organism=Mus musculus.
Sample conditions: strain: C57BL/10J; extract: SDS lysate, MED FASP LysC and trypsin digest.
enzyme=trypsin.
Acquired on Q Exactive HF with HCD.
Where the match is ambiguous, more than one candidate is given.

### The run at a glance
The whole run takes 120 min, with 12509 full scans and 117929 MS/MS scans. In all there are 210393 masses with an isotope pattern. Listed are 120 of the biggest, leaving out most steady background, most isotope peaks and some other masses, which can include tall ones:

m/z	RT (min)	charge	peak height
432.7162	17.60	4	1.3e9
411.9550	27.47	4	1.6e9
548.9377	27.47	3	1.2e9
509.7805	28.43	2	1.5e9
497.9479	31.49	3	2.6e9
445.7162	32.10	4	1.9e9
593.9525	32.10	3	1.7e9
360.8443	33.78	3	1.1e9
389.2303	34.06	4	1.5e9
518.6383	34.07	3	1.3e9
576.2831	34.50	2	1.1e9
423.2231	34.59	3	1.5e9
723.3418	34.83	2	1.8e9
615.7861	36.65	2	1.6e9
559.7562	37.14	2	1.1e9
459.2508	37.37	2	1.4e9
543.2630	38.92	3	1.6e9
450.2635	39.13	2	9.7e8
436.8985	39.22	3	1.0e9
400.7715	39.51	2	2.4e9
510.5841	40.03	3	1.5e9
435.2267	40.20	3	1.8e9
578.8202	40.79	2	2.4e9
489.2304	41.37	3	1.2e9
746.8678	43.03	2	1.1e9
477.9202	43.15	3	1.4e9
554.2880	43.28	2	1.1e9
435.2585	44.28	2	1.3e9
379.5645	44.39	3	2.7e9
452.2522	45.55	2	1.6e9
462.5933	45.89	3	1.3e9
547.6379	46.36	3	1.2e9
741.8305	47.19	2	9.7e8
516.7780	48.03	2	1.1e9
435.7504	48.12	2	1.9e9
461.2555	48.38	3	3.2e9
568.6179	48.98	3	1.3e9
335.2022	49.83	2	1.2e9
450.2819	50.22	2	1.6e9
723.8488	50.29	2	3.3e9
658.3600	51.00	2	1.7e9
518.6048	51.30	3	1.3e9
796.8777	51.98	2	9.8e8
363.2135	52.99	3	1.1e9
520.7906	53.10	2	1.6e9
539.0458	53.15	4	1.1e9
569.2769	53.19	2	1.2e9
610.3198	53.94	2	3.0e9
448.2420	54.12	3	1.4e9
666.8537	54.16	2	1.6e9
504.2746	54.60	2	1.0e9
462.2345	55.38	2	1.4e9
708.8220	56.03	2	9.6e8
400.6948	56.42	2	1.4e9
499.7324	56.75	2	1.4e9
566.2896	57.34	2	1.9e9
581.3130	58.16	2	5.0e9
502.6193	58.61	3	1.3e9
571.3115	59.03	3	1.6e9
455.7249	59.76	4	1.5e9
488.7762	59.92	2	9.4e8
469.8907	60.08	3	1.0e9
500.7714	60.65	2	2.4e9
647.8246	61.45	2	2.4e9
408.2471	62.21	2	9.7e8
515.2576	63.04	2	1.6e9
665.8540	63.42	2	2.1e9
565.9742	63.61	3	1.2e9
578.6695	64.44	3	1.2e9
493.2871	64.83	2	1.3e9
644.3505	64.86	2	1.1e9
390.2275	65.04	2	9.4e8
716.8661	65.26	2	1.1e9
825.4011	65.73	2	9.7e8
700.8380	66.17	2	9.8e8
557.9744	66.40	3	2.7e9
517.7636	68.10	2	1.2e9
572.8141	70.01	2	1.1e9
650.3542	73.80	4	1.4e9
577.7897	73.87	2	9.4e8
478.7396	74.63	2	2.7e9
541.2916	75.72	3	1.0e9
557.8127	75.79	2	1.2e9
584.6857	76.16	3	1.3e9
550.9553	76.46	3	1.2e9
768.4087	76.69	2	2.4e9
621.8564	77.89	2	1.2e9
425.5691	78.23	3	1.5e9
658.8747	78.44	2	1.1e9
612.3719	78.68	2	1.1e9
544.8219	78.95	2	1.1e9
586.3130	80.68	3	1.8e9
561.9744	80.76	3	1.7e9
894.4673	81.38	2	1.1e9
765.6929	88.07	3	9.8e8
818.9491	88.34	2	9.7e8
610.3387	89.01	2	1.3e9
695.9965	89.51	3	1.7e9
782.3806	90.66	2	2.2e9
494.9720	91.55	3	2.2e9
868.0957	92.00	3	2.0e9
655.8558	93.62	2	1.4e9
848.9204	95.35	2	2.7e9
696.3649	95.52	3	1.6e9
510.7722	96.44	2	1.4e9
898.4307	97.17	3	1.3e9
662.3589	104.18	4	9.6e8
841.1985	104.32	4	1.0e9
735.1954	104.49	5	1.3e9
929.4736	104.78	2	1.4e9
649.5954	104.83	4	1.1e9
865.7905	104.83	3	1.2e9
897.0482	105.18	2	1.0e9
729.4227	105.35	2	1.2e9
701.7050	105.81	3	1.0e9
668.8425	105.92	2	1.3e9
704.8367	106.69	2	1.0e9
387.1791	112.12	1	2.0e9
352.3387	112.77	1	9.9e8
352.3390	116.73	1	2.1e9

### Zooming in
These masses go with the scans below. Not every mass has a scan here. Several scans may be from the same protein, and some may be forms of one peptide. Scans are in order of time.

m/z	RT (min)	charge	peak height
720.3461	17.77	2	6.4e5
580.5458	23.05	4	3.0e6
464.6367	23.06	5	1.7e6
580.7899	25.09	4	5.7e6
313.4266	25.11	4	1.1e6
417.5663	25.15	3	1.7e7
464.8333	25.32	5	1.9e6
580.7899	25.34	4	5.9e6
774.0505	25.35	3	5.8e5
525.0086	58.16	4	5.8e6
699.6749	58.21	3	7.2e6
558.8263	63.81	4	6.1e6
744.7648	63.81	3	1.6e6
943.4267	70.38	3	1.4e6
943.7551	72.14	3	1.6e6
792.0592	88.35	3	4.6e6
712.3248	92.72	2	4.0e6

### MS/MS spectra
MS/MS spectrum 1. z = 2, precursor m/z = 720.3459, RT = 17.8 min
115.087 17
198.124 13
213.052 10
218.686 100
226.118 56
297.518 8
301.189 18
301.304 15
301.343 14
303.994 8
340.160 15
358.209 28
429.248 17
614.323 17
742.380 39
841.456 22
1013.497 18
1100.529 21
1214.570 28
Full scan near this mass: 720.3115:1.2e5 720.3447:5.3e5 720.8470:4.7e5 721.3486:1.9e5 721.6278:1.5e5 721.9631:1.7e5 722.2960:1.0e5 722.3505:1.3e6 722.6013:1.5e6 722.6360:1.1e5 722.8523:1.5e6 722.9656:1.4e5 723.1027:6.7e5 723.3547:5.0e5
Assignments: 226.118 = b2, 742.380 = y9, 358.209 = y4, 1214.570 = y14, 841.456 = y10, 1100.529 = y13, 301.189 = y3, 1013.497 = y12, 614.323 = y7, 429.248 = y5, 340.160 = b3, 198.124 = a2
Ranked matches:
  PQNSGDVGAGQAGPGK | 0.99
Source protein: Capping protein inhibiting regulator of actin like (Cracdl, E9Q3M9)

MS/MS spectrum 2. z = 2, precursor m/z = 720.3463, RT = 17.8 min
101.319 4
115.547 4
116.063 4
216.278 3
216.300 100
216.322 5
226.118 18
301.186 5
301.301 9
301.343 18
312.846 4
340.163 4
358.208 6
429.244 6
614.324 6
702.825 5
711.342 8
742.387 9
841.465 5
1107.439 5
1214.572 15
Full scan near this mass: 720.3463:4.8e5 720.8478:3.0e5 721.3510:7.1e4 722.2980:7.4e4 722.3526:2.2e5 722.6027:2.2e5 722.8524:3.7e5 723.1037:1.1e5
Same precursor as scan 1 and at about the same time. The peaks in common include that scan's b2, b3, y3, y4, y5, y7, y9 and y14.
Assignments: 226.118 = b2, 1214.572 = y14, 742.387 = y9, 711.342 = precursor-H2O++, 429.244 = y5, 614.324 = y7, 358.208 = y4, 301.186 = y3, 340.163 = b3
Ranked matches:
  PQNSGDVGAGQAGPGK | 0.99
Source protein: Capping protein inhibiting regulator of actin like (Cracdl, E9Q3M9)

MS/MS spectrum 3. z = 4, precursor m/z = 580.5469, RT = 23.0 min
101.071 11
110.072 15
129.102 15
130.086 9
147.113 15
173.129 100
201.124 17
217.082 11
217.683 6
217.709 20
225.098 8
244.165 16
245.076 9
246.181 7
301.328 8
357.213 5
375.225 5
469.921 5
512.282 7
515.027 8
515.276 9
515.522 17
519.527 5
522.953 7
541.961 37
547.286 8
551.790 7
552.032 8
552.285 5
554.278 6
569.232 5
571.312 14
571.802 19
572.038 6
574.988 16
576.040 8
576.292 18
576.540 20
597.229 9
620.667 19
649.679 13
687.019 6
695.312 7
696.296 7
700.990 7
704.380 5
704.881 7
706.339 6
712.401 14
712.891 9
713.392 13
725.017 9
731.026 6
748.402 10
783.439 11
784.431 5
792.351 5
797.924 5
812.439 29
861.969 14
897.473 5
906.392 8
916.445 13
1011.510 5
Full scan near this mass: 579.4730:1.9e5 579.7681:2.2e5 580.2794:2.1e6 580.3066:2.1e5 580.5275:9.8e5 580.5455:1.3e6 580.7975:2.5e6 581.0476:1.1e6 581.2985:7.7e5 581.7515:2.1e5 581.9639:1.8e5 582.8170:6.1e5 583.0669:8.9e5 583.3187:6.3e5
Assignments: 541.961 = y17+++, 812.439 = y17++, 576.540 = precursor-NH3++++ iso1, 620.667 = y19+++, 576.292 = precursor-NH3++++, 574.988 = y18+++, 110.072 = immonium H, 147.113 = y1, 129.102 = y1-H2O, 861.969 = y18++, 713.392 = y14++ iso1, 649.679 = y20+++, 217.082 = a2, 101.071 = immonium Q, 748.402 = y15++, 245.076 = b2, 712.891 = y14++, 597.229 = b5, 130.086 = y1-NH3, 725.017 = b22+++, 576.040 = precursor-H2O++++, 522.953 = y16+++, 696.296 = b6, 551.790 = y22++++, 704.881 = y14-NH3++ iso1, 704.380 = y14-NH3++, 519.527 = y21++++, 569.232 = a5
Ranked matches:
  DEQSHVGAAPALRGSRSPNGQGK | 0.90
Source protein: Capping protein inhibiting regulator of actin like (Cracdl, E9Q3M9)

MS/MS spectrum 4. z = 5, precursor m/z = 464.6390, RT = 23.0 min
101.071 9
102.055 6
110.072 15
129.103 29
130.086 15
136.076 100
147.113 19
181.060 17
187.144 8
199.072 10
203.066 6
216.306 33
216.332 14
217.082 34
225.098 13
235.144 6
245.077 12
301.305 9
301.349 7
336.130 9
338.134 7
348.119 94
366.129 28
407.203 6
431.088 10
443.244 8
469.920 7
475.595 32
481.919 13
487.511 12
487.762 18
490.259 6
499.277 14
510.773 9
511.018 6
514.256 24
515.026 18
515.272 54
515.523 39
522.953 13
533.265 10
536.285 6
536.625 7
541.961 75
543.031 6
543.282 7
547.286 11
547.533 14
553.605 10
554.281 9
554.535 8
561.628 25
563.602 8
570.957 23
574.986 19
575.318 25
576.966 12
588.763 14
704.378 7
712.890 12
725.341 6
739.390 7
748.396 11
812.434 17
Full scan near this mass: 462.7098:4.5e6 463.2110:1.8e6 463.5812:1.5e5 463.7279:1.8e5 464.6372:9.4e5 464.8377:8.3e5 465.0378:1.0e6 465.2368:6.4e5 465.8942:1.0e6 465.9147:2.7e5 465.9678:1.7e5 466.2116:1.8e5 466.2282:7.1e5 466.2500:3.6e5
The same neutral mass as scan 3, at another charge and at about the same time. Shared peaks include scan 3's b2, y1, y14++, y16+++, y17++, y17+++ and y18+++.
Assignments: 541.961 = y17+++, 217.082 = a2, 475.595 = y14+++, 129.103 = y1-H2O, 575.318 = y18+++ iso1, 147.113 = y1, 574.986 = y18+++, 812.434 = y17++, 110.072 = immonium H, 130.086 = y1-NH3, 499.277 = y15+++, 522.953 = y16+++, 245.077 = b2, 712.890 = y14++, 101.071 = immonium Q, 443.244 = y13+++, 704.378 = y14-NH3++, 102.055 = immonium E
Ranked matches:
  DEQSHVGAAPALRGSRSPNGQGK | 0.90
Source protein: Capping protein inhibiting regulator of actin like (Cracdl, E9Q3M9)

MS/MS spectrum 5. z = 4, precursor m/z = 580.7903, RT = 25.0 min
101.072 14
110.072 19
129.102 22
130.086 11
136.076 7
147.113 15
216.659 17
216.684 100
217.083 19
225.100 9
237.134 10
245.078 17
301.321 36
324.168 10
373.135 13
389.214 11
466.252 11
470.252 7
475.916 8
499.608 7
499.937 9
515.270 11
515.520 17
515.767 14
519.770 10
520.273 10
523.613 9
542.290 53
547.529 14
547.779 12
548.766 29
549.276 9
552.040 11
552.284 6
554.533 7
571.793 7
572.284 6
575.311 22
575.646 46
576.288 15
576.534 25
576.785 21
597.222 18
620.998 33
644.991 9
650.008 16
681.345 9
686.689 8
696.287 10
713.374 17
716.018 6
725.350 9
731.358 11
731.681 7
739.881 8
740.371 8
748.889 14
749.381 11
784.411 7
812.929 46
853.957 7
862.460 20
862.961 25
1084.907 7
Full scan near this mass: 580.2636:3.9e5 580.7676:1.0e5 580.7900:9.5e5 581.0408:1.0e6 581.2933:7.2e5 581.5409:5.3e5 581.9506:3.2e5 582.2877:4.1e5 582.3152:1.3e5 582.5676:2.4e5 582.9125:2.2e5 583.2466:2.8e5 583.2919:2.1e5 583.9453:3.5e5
Relative to scan 4, the neutral mass is about 0.97 Da heavier. Shared peaks include scan 4's b2 and y1. Moved by the same mass, divided by the ion's charge: that scan's y14++ to 713.374, y14+++ to 475.916, y15+++ to 499.608, y17++ to 812.929, y17+++ to 542.290.
Assignments: 542.290 = y17+++, 812.929 = y17++, 620.998 = y19+++, 576.534 = precursor-NH3++++, 862.961 = y18++ iso1, 129.102 = y1-H2O, 575.311 = y18+++, 576.785 = precursor-NH3++++ iso1, 862.460 = y18++, 110.072 = immonium H, 217.083 = a2, 597.222 = b5, 245.078 = b2, 713.374 = y14++, 650.008 = y20+++, 147.113 = y1, 576.288 = precursor-H2O++++, 101.072 = immonium Q, 748.889 = y15++, 373.135 = b3, 130.086 = y1-NH3, 389.214 = y4, 696.287 = b6, 237.134 = internal HV, 324.168 = internal SHV, 519.770 = y21++++, 225.100 = internal SH, 725.350 = b22+++, 475.916 = y14+++, 739.881 = y15-H2O++, 784.411 = y16++, 499.608 = y15+++, 853.957 = y18-NH3++
Ranked matches:
  DEQSHVGAAPALRGSRSPN[Deamidated]GQGK | 0.80
Source protein: Capping protein inhibiting regulator of actin like (Cracdl, E9Q3M9), if the peptide is right

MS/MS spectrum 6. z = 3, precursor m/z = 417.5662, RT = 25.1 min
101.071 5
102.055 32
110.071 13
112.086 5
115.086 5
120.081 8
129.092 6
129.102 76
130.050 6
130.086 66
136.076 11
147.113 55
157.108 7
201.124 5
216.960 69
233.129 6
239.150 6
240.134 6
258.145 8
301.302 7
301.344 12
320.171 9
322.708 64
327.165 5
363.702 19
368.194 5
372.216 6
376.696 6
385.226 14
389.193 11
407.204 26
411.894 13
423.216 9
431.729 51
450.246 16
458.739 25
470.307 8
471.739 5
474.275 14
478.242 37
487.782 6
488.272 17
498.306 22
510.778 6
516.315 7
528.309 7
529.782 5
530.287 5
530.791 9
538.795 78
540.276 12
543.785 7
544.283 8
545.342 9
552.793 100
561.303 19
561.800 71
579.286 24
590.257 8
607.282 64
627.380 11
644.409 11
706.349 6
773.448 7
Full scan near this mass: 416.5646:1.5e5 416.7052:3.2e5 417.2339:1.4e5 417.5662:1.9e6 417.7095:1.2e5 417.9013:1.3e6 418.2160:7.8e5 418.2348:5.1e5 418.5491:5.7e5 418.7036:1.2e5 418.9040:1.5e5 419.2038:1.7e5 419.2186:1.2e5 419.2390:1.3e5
Assignments: 552.793 = b9++, 538.795 = y9-H2O++, 129.102 = y1-H2O, 130.086 = y1-NH3, 322.708 = y5++, 607.282 = b5, 147.113 = y1, 431.729 = b7++, 478.242 = b4, 102.055 = immonium E, 407.204 = b3, 579.286 = a5, 498.306 = internal EVRL, 488.272 = b8++, 450.246 = a4, 411.894 = precursor-NH3+++, 644.409 = y5, 627.380 = y5-NH3, 136.076 = immonium Y, 389.193 = b3-H2O, 320.171 = b2, 423.216 = b7-NH3++, 545.342 = y4, 258.145 = y2-H2O, 544.283 = b9-NH3++, 590.257 = b5-NH3, 773.448 = y6, 543.785 = b9-H2O++, 528.309 = y4-NH3, 706.349 = b6, 372.216 = y3-NH3, 112.086 = immonium R-NH3
Ranked matches:
  RYSAEVRLEK | 0.99
Source protein: Capping protein inhibiting regulator of actin like (Cracdl, E9Q3M9)

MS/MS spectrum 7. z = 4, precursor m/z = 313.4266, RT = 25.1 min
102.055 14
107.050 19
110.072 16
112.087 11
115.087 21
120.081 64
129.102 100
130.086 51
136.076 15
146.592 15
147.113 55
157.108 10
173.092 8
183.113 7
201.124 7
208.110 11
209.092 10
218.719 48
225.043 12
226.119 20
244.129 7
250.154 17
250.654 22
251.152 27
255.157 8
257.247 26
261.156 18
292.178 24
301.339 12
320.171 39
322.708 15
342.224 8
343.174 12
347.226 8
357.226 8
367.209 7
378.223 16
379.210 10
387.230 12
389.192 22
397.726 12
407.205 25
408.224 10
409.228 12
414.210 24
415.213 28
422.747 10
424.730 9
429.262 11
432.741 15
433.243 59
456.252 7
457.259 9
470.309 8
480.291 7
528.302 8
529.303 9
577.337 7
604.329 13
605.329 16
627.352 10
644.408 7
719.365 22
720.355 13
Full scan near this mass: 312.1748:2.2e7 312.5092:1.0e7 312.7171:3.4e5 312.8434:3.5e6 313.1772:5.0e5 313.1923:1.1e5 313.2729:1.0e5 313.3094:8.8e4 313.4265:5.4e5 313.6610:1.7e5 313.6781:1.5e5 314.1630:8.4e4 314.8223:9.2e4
Same neutral mass as scan 6, at another charge and at about the same time. The peaks in common include that scan's b2, b3, y1, y5 and y5++.
Assignments: 129.102 = y1-H2O, 147.113 = y1, 130.086 = y1-NH3, 320.171 = b2, 407.205 = b3, 292.178 = a2, 389.192 = b3-H2O, 378.223 = y6-H2O++, 136.076 = immonium Y, 322.708 = y5++, 102.055 = immonium E, 387.230 = y6++, 112.087 = immonium R-NH3, 422.747 = y7++, 379.210 = a3, 457.259 = y8-H2O++, 644.408 = y5
Ranked matches:
  RYSAEVRLEK | 0.99
Source protein: Capping protein inhibiting regulator of actin like (Cracdl, E9Q3M9)

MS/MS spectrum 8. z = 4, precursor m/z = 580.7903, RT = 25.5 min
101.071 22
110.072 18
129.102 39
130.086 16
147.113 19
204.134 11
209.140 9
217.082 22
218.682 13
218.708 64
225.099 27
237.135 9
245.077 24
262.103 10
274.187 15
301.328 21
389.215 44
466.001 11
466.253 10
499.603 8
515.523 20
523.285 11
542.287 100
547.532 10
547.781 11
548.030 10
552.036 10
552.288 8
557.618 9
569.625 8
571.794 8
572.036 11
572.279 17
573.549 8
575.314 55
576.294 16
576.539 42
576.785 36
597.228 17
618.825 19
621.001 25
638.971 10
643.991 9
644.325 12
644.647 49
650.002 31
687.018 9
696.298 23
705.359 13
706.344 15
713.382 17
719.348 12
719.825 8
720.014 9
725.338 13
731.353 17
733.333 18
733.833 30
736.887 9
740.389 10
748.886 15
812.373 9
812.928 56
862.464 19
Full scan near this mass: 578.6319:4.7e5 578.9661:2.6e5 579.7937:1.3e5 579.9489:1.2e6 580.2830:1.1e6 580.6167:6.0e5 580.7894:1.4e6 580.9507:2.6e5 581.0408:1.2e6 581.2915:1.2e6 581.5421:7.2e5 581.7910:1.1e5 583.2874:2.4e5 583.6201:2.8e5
Relative to scan 4, the neutral mass is about 0.97 Da heavier. Recurring here: scan 4's b2 and y1. Shifted by that mass, divided by the ion's charge: scan 4's y14++ to 713.382, y15+++ to 499.603, y16+++ to 523.285, y17++ to 812.928, y17+++ to 542.287.
Assignments: 542.287 = y17+++, 812.928 = y17++, 575.314 = y18+++, 644.647 = b19+++, 389.215 = y4, 576.539 = precursor-NH3++++, 129.102 = y1-H2O, 576.785 = precursor-NH3++++ iso1, 650.002 = y20+++, 225.099 = internal SH, 621.001 = y19+++, 245.077 = b2, 696.298 = b6, 101.071 = immonium Q, 217.082 = a2, 862.464 = y18++, 147.113 = y1, 110.072 = immonium H, 597.228 = b5, 713.382 = y14++, 576.294 = precursor-H2O++++, 130.086 = y1-NH3, 748.886 = y15++, 706.344 = b21+++, 725.338 = b22+++, 204.134 = y2, 523.285 = y16+++, 740.389 = y15-NH3++, 552.036 = y22++++, 209.140 = internal HV-CO, 237.135 = internal HV, 499.603 = y15+++, 552.288 = y22++++ iso1
Ranked matches:
  DEQSHVGAAPALRGSRSPN[Deamidated]GQGK | 0.95
Source protein: Capping protein inhibiting regulator of actin like (Cracdl, E9Q3M9)

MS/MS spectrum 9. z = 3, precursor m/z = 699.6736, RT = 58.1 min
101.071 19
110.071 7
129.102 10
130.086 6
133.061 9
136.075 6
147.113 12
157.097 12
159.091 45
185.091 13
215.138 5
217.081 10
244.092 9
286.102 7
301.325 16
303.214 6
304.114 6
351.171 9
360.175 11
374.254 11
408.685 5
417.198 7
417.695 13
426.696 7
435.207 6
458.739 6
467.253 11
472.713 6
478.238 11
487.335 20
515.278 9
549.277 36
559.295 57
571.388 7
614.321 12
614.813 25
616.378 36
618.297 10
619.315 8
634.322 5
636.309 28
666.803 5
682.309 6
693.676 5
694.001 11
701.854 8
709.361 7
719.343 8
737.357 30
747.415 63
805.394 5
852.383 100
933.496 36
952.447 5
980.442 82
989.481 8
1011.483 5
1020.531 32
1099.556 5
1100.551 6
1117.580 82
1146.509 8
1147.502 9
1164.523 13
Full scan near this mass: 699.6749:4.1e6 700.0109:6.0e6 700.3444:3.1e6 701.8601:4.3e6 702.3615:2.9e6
Assignments: 852.383 = b8, 1117.580 = y9, 980.442 = b9, 747.415 = y6, 559.295 = y9++, 159.091 = immonium W, 933.496 = y7, 549.277 = b5, 616.378 = y5, 1020.531 = y8, 737.357 = b7, 636.309 = b6, 614.813 = y10-NH3++, 487.335 = y4, 101.071 = immonium Q, 1164.523 = b11, 417.695 = b8-H2O++, 185.091 = internal PS, 614.321 = y10-H2O++, 157.097 = internal PS-CO, 147.113 = y1, 374.254 = y3, 694.001 = precursor-NH3+++, 467.253 = y7++, 360.175 = b7-H2O++, 478.238 = b4, 618.297 = b6-H2O, 129.102 = y1-H2O, 217.081 = internal TD, 244.092 = internal DQ, 1147.502 = b11-NH3, 1146.509 = b11-H2O, 719.343 = b7-H2O, 426.696 = b8++, 286.102 = internal STD-H2O, 709.361 = a7, 136.075 = immonium Y, 130.086 = y1-NH3, 304.114 = internal STD, 303.214 = y2, 458.739 = y7-NH3++, 1100.551 = y9-NH3, 952.447 = a9, 666.803 = b12-H2O++, 693.676 = precursor-H2O+++
Ranked matches:
  RASYASTDQPSWMELARK | 0.90
Source protein: Capping protein inhibiting regulator of actin like (Cracdl, E9Q3M9)

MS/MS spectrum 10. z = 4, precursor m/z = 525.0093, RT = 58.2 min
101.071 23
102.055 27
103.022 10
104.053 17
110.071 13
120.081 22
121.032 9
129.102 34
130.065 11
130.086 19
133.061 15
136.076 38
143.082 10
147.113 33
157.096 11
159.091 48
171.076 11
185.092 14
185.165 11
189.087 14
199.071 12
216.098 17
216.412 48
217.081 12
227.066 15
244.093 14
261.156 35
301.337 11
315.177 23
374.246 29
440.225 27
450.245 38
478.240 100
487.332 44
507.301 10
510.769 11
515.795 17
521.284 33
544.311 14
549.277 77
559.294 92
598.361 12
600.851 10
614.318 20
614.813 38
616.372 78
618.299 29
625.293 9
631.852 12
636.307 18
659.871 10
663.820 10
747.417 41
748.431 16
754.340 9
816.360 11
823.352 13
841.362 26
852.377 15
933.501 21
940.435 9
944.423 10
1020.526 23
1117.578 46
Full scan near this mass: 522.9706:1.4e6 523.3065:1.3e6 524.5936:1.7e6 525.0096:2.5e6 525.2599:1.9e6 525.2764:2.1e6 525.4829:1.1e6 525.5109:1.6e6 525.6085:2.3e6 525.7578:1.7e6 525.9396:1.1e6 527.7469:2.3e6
Same neutral mass as scan 9, in a different charge state and at about the same time. Shared peaks include that scan's y3, y4, y5, y6, y7, y8, y9 and y9++.
Assignments: 478.240 = b4, 559.294 = y9++, 616.372 = y5, 549.277 = b5, 159.091 = immonium W, 1117.578 = y9, 487.332 = y4, 747.417 = y6, 614.813 = y10-NH3++, 136.076 = immonium Y, 450.245 = a4, 129.102 = y1-H2O, 147.113 = y1, 521.284 = a5, 374.246 = y3, 618.299 = b6-H2O, 102.055 = immonium E, 1020.526 = y8, 315.177 = b3, 101.071 = immonium Q, 933.501 = y7, 614.318 = y10-H2O++, 130.086 = y1-NH3, 636.307 = b6, 104.053 = immonium M, 216.098 = internal DQ-CO, 852.377 = b8, 185.092 = internal PS, 244.093 = internal DQ, 189.087 = internal ST, 199.071 = internal TD-H2O, 217.081 = internal TD, 598.361 = y5-H2O, 171.076 = internal ST-H2O, 157.096 = internal PS-CO, 510.769 = y8++
Ranked matches:
  RASYASTDQPSWMELARK | 0.99
Source protein: Capping protein inhibiting regulator of actin like (Cracdl, E9Q3M9)

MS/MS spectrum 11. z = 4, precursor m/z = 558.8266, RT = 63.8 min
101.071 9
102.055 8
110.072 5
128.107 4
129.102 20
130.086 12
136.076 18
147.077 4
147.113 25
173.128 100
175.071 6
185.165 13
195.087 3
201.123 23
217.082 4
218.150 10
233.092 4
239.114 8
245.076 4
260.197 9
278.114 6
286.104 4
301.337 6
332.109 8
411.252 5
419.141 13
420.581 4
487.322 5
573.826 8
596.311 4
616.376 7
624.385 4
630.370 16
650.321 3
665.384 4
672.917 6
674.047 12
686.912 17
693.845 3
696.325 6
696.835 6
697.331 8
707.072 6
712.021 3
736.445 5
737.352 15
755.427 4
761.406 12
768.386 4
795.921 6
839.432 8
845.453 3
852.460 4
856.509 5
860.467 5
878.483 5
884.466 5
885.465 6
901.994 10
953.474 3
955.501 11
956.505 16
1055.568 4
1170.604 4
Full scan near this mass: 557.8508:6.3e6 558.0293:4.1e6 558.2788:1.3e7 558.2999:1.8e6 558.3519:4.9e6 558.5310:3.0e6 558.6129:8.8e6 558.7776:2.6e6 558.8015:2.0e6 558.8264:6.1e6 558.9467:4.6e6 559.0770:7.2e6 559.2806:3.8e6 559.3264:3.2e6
Assignments: 147.113 = y1, 201.123 = y2-NH3, 129.102 = y1-H2O, 686.912 = b12++, 630.370 = b11++, 185.165 = a2, 130.086 = y1-NH3, 761.406 = y7, 674.047 = y18+++, 901.994 = b16++, 218.150 = y2, 573.826 = b10++, 332.109 = internal SED, 102.055 = immonium E, 707.072 = y19+++, 860.467 = y8, 736.445 = b13++, 110.072 = immonium H, 420.581 = b11+++
Ranked matches:
  LVHRDLAARNILVSEDLVAK | 0.90
Source protein: Megakaryocyte-associated tyrosine-protein kinase (Matk, P41242)

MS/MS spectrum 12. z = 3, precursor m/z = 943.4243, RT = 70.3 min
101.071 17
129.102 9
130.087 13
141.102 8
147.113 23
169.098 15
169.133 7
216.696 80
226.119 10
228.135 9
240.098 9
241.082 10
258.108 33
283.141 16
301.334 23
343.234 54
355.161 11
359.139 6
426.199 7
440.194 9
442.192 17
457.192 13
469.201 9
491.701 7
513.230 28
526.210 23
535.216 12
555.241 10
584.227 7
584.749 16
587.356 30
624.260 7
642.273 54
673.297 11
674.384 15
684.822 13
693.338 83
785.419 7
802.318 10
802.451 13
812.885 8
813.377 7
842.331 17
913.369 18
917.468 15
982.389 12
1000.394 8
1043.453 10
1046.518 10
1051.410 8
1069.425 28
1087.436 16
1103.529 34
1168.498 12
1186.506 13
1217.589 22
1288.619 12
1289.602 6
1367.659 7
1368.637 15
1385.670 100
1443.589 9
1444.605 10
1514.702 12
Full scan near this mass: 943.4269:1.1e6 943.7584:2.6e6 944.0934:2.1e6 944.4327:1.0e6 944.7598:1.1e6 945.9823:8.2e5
Assignments: 1385.670 = y13, 693.338 = y13++, 642.273 = b6, 343.234 = y3, 1103.529 = y10, 258.108 = internal QE, 587.356 = y5, 1069.425 = b11-H2O, 513.230 = b5, 147.113 = y1, 1217.589 = y11, 913.369 = b9, 101.071 = immonium Q, 842.331 = b8, 442.192 = b4, 283.141 = internal PAN, 1087.436 = b11, 674.384 = y6, 169.098 = internal PA, 917.468 = y8, 1368.637 = y13-NH3, 130.087 = y1-NH3, 1186.506 = b12, 802.451 = y7, 684.822 = y13-NH3++, 982.389 = b10-H2O, 1288.619 = y12, 1168.498 = b12-H2O, 1514.702 = y14, 355.161 = internal PQE, 226.119 = internal PQ, 1046.518 = y9, 555.241 = internal PQEAE, 129.102 = y1-H2O, 469.201 = internal PANGE, 228.135 = internal VQ, 240.098 = internal QE-H2O, 1443.589 = b14, 812.885 = y15-H2O++, 1000.394 = b10, 141.102 = internal PA-CO, 1367.659 = y13-H2O, 785.419 = y7-NH3, 426.199 = internal PQEA, 584.227 = internal PANGED, 813.377 = y15-NH3++, 624.260 = b6-H2O, 359.139 = internal PCAS
Ranked matches:
  SPQEAEPCASSVQEPANGEDQSPFPVK | 0.98
Source protein: Capping protein inhibiting regulator of actin like (Cracdl, E9Q3M9)

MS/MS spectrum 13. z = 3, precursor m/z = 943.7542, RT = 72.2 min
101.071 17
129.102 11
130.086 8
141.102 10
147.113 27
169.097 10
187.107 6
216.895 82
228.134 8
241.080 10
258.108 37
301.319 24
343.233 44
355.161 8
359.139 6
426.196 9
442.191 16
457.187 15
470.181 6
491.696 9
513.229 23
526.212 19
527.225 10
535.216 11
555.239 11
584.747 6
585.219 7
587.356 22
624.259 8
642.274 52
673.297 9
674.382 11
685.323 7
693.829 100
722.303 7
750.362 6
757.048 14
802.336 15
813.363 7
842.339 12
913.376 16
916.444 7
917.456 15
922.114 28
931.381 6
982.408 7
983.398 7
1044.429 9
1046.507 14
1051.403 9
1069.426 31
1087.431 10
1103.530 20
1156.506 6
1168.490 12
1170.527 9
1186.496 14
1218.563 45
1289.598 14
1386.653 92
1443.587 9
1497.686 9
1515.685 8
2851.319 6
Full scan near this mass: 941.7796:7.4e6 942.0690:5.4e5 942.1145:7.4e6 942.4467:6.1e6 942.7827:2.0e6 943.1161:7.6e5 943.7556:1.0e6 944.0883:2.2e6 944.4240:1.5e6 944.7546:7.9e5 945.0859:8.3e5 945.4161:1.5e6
Compared with scan 12, the neutral mass is about 0.99 Da heavier. Shared peaks include that scan's b14, y1, y3, y5, y6, y8, y9 and y10. Shifted by that mass, divided by the ion's charge: that scan's y11 to 1218.563, y12 to 1289.598, y13 to 1386.653, y13++ to 693.829, y14 to 1515.685.
Assignments: 693.829 = y13++, 1386.653 = y13, 642.274 = b6, 1218.563 = y11, 343.233 = y3, 258.108 = internal QE, 1069.426 = b11-H2O, 147.113 = y1, 513.229 = b5, 587.356 = y5, 1103.530 = y10, 101.071 = immonium Q, 913.376 = b9, 442.191 = b4, 917.456 = y8, 1289.598 = y12, 1046.507 = y9, 1186.496 = b12, 1168.490 = b12-H2O, 842.339 = b8, 129.102 = y1-H2O, 555.239 = internal PQEAE, 674.382 = y6, 141.102 = internal PA-CO, 1087.431 = b11, 169.097 = internal PA, 1497.686 = y14-H2O, 1443.587 = b14, 426.196 = internal PQEA, 355.161 = internal PQE, 228.134 = internal VQ, 624.259 = b6-H2O, 130.086 = y1-NH3, 1515.685 = y14, 982.408 = b10-H2O, 722.303 = b7-NH3, 813.363 = y15-H2O++, 685.323 = y13-NH3++, 187.107 = internal SV, 359.139 = internal PCAS
Ranked matches:
  SPQEAEPCASSVQEPAN[Deamidated]GEDQSPFPVK | 0.99
Source protein: Capping protein inhibiting regulator of actin like (Cracdl, E9Q3M9)

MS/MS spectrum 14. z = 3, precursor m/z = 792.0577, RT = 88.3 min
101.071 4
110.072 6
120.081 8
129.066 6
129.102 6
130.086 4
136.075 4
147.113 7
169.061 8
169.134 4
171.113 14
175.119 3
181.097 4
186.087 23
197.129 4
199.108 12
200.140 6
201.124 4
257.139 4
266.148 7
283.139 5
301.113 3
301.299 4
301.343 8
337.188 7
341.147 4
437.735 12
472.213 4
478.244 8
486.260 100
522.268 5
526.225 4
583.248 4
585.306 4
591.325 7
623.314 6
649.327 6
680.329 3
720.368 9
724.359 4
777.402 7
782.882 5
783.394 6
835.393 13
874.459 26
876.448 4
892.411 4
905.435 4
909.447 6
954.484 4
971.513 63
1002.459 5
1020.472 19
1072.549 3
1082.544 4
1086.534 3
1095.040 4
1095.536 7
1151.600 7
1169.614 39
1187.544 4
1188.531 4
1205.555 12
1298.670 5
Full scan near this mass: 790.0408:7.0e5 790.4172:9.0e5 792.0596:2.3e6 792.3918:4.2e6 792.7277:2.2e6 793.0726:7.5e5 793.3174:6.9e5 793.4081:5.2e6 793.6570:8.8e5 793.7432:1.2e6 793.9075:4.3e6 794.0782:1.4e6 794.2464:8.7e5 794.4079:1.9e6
Assignments: 486.260 = y8++, 971.513 = y8, 1169.614 = y10, 874.459 = y7, 186.087 = b2, 1020.472 = b12, 171.113 = internal PT-CO, 1205.555 = b14, 437.735 = y7++, 199.108 = internal PT, 169.061 = b2-NH3, 478.244 = y4, 591.325 = y5, 266.148 = internal PPA, 1095.536 = y22++ iso1, 337.188 = internal PPAA, 1151.600 = y10-H2O, 623.314 = b7, 129.066 = internal GA, 1002.459 = b12-H2O, 522.268 = b6, 283.139 = b3, 1187.544 = b14-H2O, 905.435 = b11, 1188.531 = b14-NH3, 585.306 = y10++, 181.097 = internal PT-H2O, 954.484 = y8-NH3, 341.147 = internal PGAD, 1095.040 = y22++, 101.071 = immonium Q, 526.225 = internal PGADGQ, 680.329 = b8, 1072.549 = y9, 175.119 = y1, 1086.534 = y22-NH3++, 301.113 = internal DGQ
Ranked matches:
  GQPPAATGPGADGQPTPPWITMAR | 0.99
Source protein: Capping protein inhibiting regulator of actin like (Cracdl, E9Q3M9)

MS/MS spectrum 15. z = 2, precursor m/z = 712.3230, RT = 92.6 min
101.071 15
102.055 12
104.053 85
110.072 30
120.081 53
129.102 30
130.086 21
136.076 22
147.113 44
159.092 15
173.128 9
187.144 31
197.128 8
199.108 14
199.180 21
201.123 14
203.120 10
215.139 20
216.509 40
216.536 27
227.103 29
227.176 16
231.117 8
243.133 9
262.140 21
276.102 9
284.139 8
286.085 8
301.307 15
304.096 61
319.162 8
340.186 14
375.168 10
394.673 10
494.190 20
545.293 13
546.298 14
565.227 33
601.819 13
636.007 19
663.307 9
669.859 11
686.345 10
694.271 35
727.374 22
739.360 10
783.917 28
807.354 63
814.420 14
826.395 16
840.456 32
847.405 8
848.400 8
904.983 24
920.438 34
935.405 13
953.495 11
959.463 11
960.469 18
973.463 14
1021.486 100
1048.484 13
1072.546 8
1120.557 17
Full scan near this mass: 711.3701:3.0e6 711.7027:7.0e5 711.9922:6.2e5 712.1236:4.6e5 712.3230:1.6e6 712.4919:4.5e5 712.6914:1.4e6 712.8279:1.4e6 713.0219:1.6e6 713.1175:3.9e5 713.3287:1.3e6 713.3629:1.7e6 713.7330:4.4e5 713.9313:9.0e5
Assignments: 1021.486 = y9, 104.053 = immonium M, 807.354 = y7, 304.096 = b3, 147.113 = y1, 694.271 = y6, 920.438 = y8, 565.227 = y5, 129.102 = y1-H2O, 130.086 = y1-NH3, 262.140 = y2, 494.190 = y4, 1120.557 = y10, 102.055 = immonium E, 276.102 = a3, 286.085 = b3-H2O
Ranked matches:
  GDMVTILEACEDK | 0.99
Source protein: Megakaryocyte-associated tyrosine-protein kinase (Matk, P41242)

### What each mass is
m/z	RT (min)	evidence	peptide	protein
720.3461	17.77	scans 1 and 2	PQNSGDVGAGQAGPGK	Cracdl
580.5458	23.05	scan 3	DEQSHVGAAPALRGSRSPNGQGK	Cracdl
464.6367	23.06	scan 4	DEQSHVGAAPALRGSRSPNGQGK	Cracdl
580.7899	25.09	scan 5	DEQSHVGAAPALRGSRSPN[Deamidated]GQGK (uncertain)	Cracdl, if the peptide is right
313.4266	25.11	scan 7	RYSAEVRLEK	Cracdl
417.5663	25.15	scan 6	RYSAEVRLEK	Cracdl
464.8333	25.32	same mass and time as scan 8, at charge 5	DEQSHVGAAPALRGSRSPN[Deamidated]GQGK	Cracdl
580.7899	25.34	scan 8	DEQSHVGAAPALRGSRSPN[Deamidated]GQGK	Cracdl
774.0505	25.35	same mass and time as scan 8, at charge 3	DEQSHVGAAPALRGSRSPN[Deamidated]GQGK	Cracdl
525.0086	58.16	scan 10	RASYASTDQPSWMELARK	Cracdl
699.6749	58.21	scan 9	RASYASTDQPSWMELARK	Cracdl
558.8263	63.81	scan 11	LVHRDLAARNILVSEDLVAK	Matk
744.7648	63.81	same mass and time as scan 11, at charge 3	LVHRDLAARNILVSEDLVAK	Matk
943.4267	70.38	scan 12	SPQEAEPCASSVQEPANGEDQSPFPVK	Cracdl
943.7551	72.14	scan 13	SPQEAEPCASSVQEPAN[Deamidated]GEDQSPFPVK	Cracdl
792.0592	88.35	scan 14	GQPPAATGPGADGQPTPPWITMAR	Cracdl
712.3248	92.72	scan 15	GDMVTILEACEDK	Matk

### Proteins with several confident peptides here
- Scans 1, 2, 3, 4, 6, 7, 8, 9, 10, 12, 13 and 14: 6 peptides of Capping protein inhibiting regulator of actin like (Cracdl, E9Q3M9). These scans cover residues 851-893, 916-925, 934-956, 1021-1044 and 1145-1162 of its 1175 residues. Scan 5 may belong here too.
- Scans 11 and 15: 2 peptides of Megakaryocyte-associated tyrosine-protein kinase (Matk, P41242). These scans cover residues 70-82 and 346-365 of its 505 residues.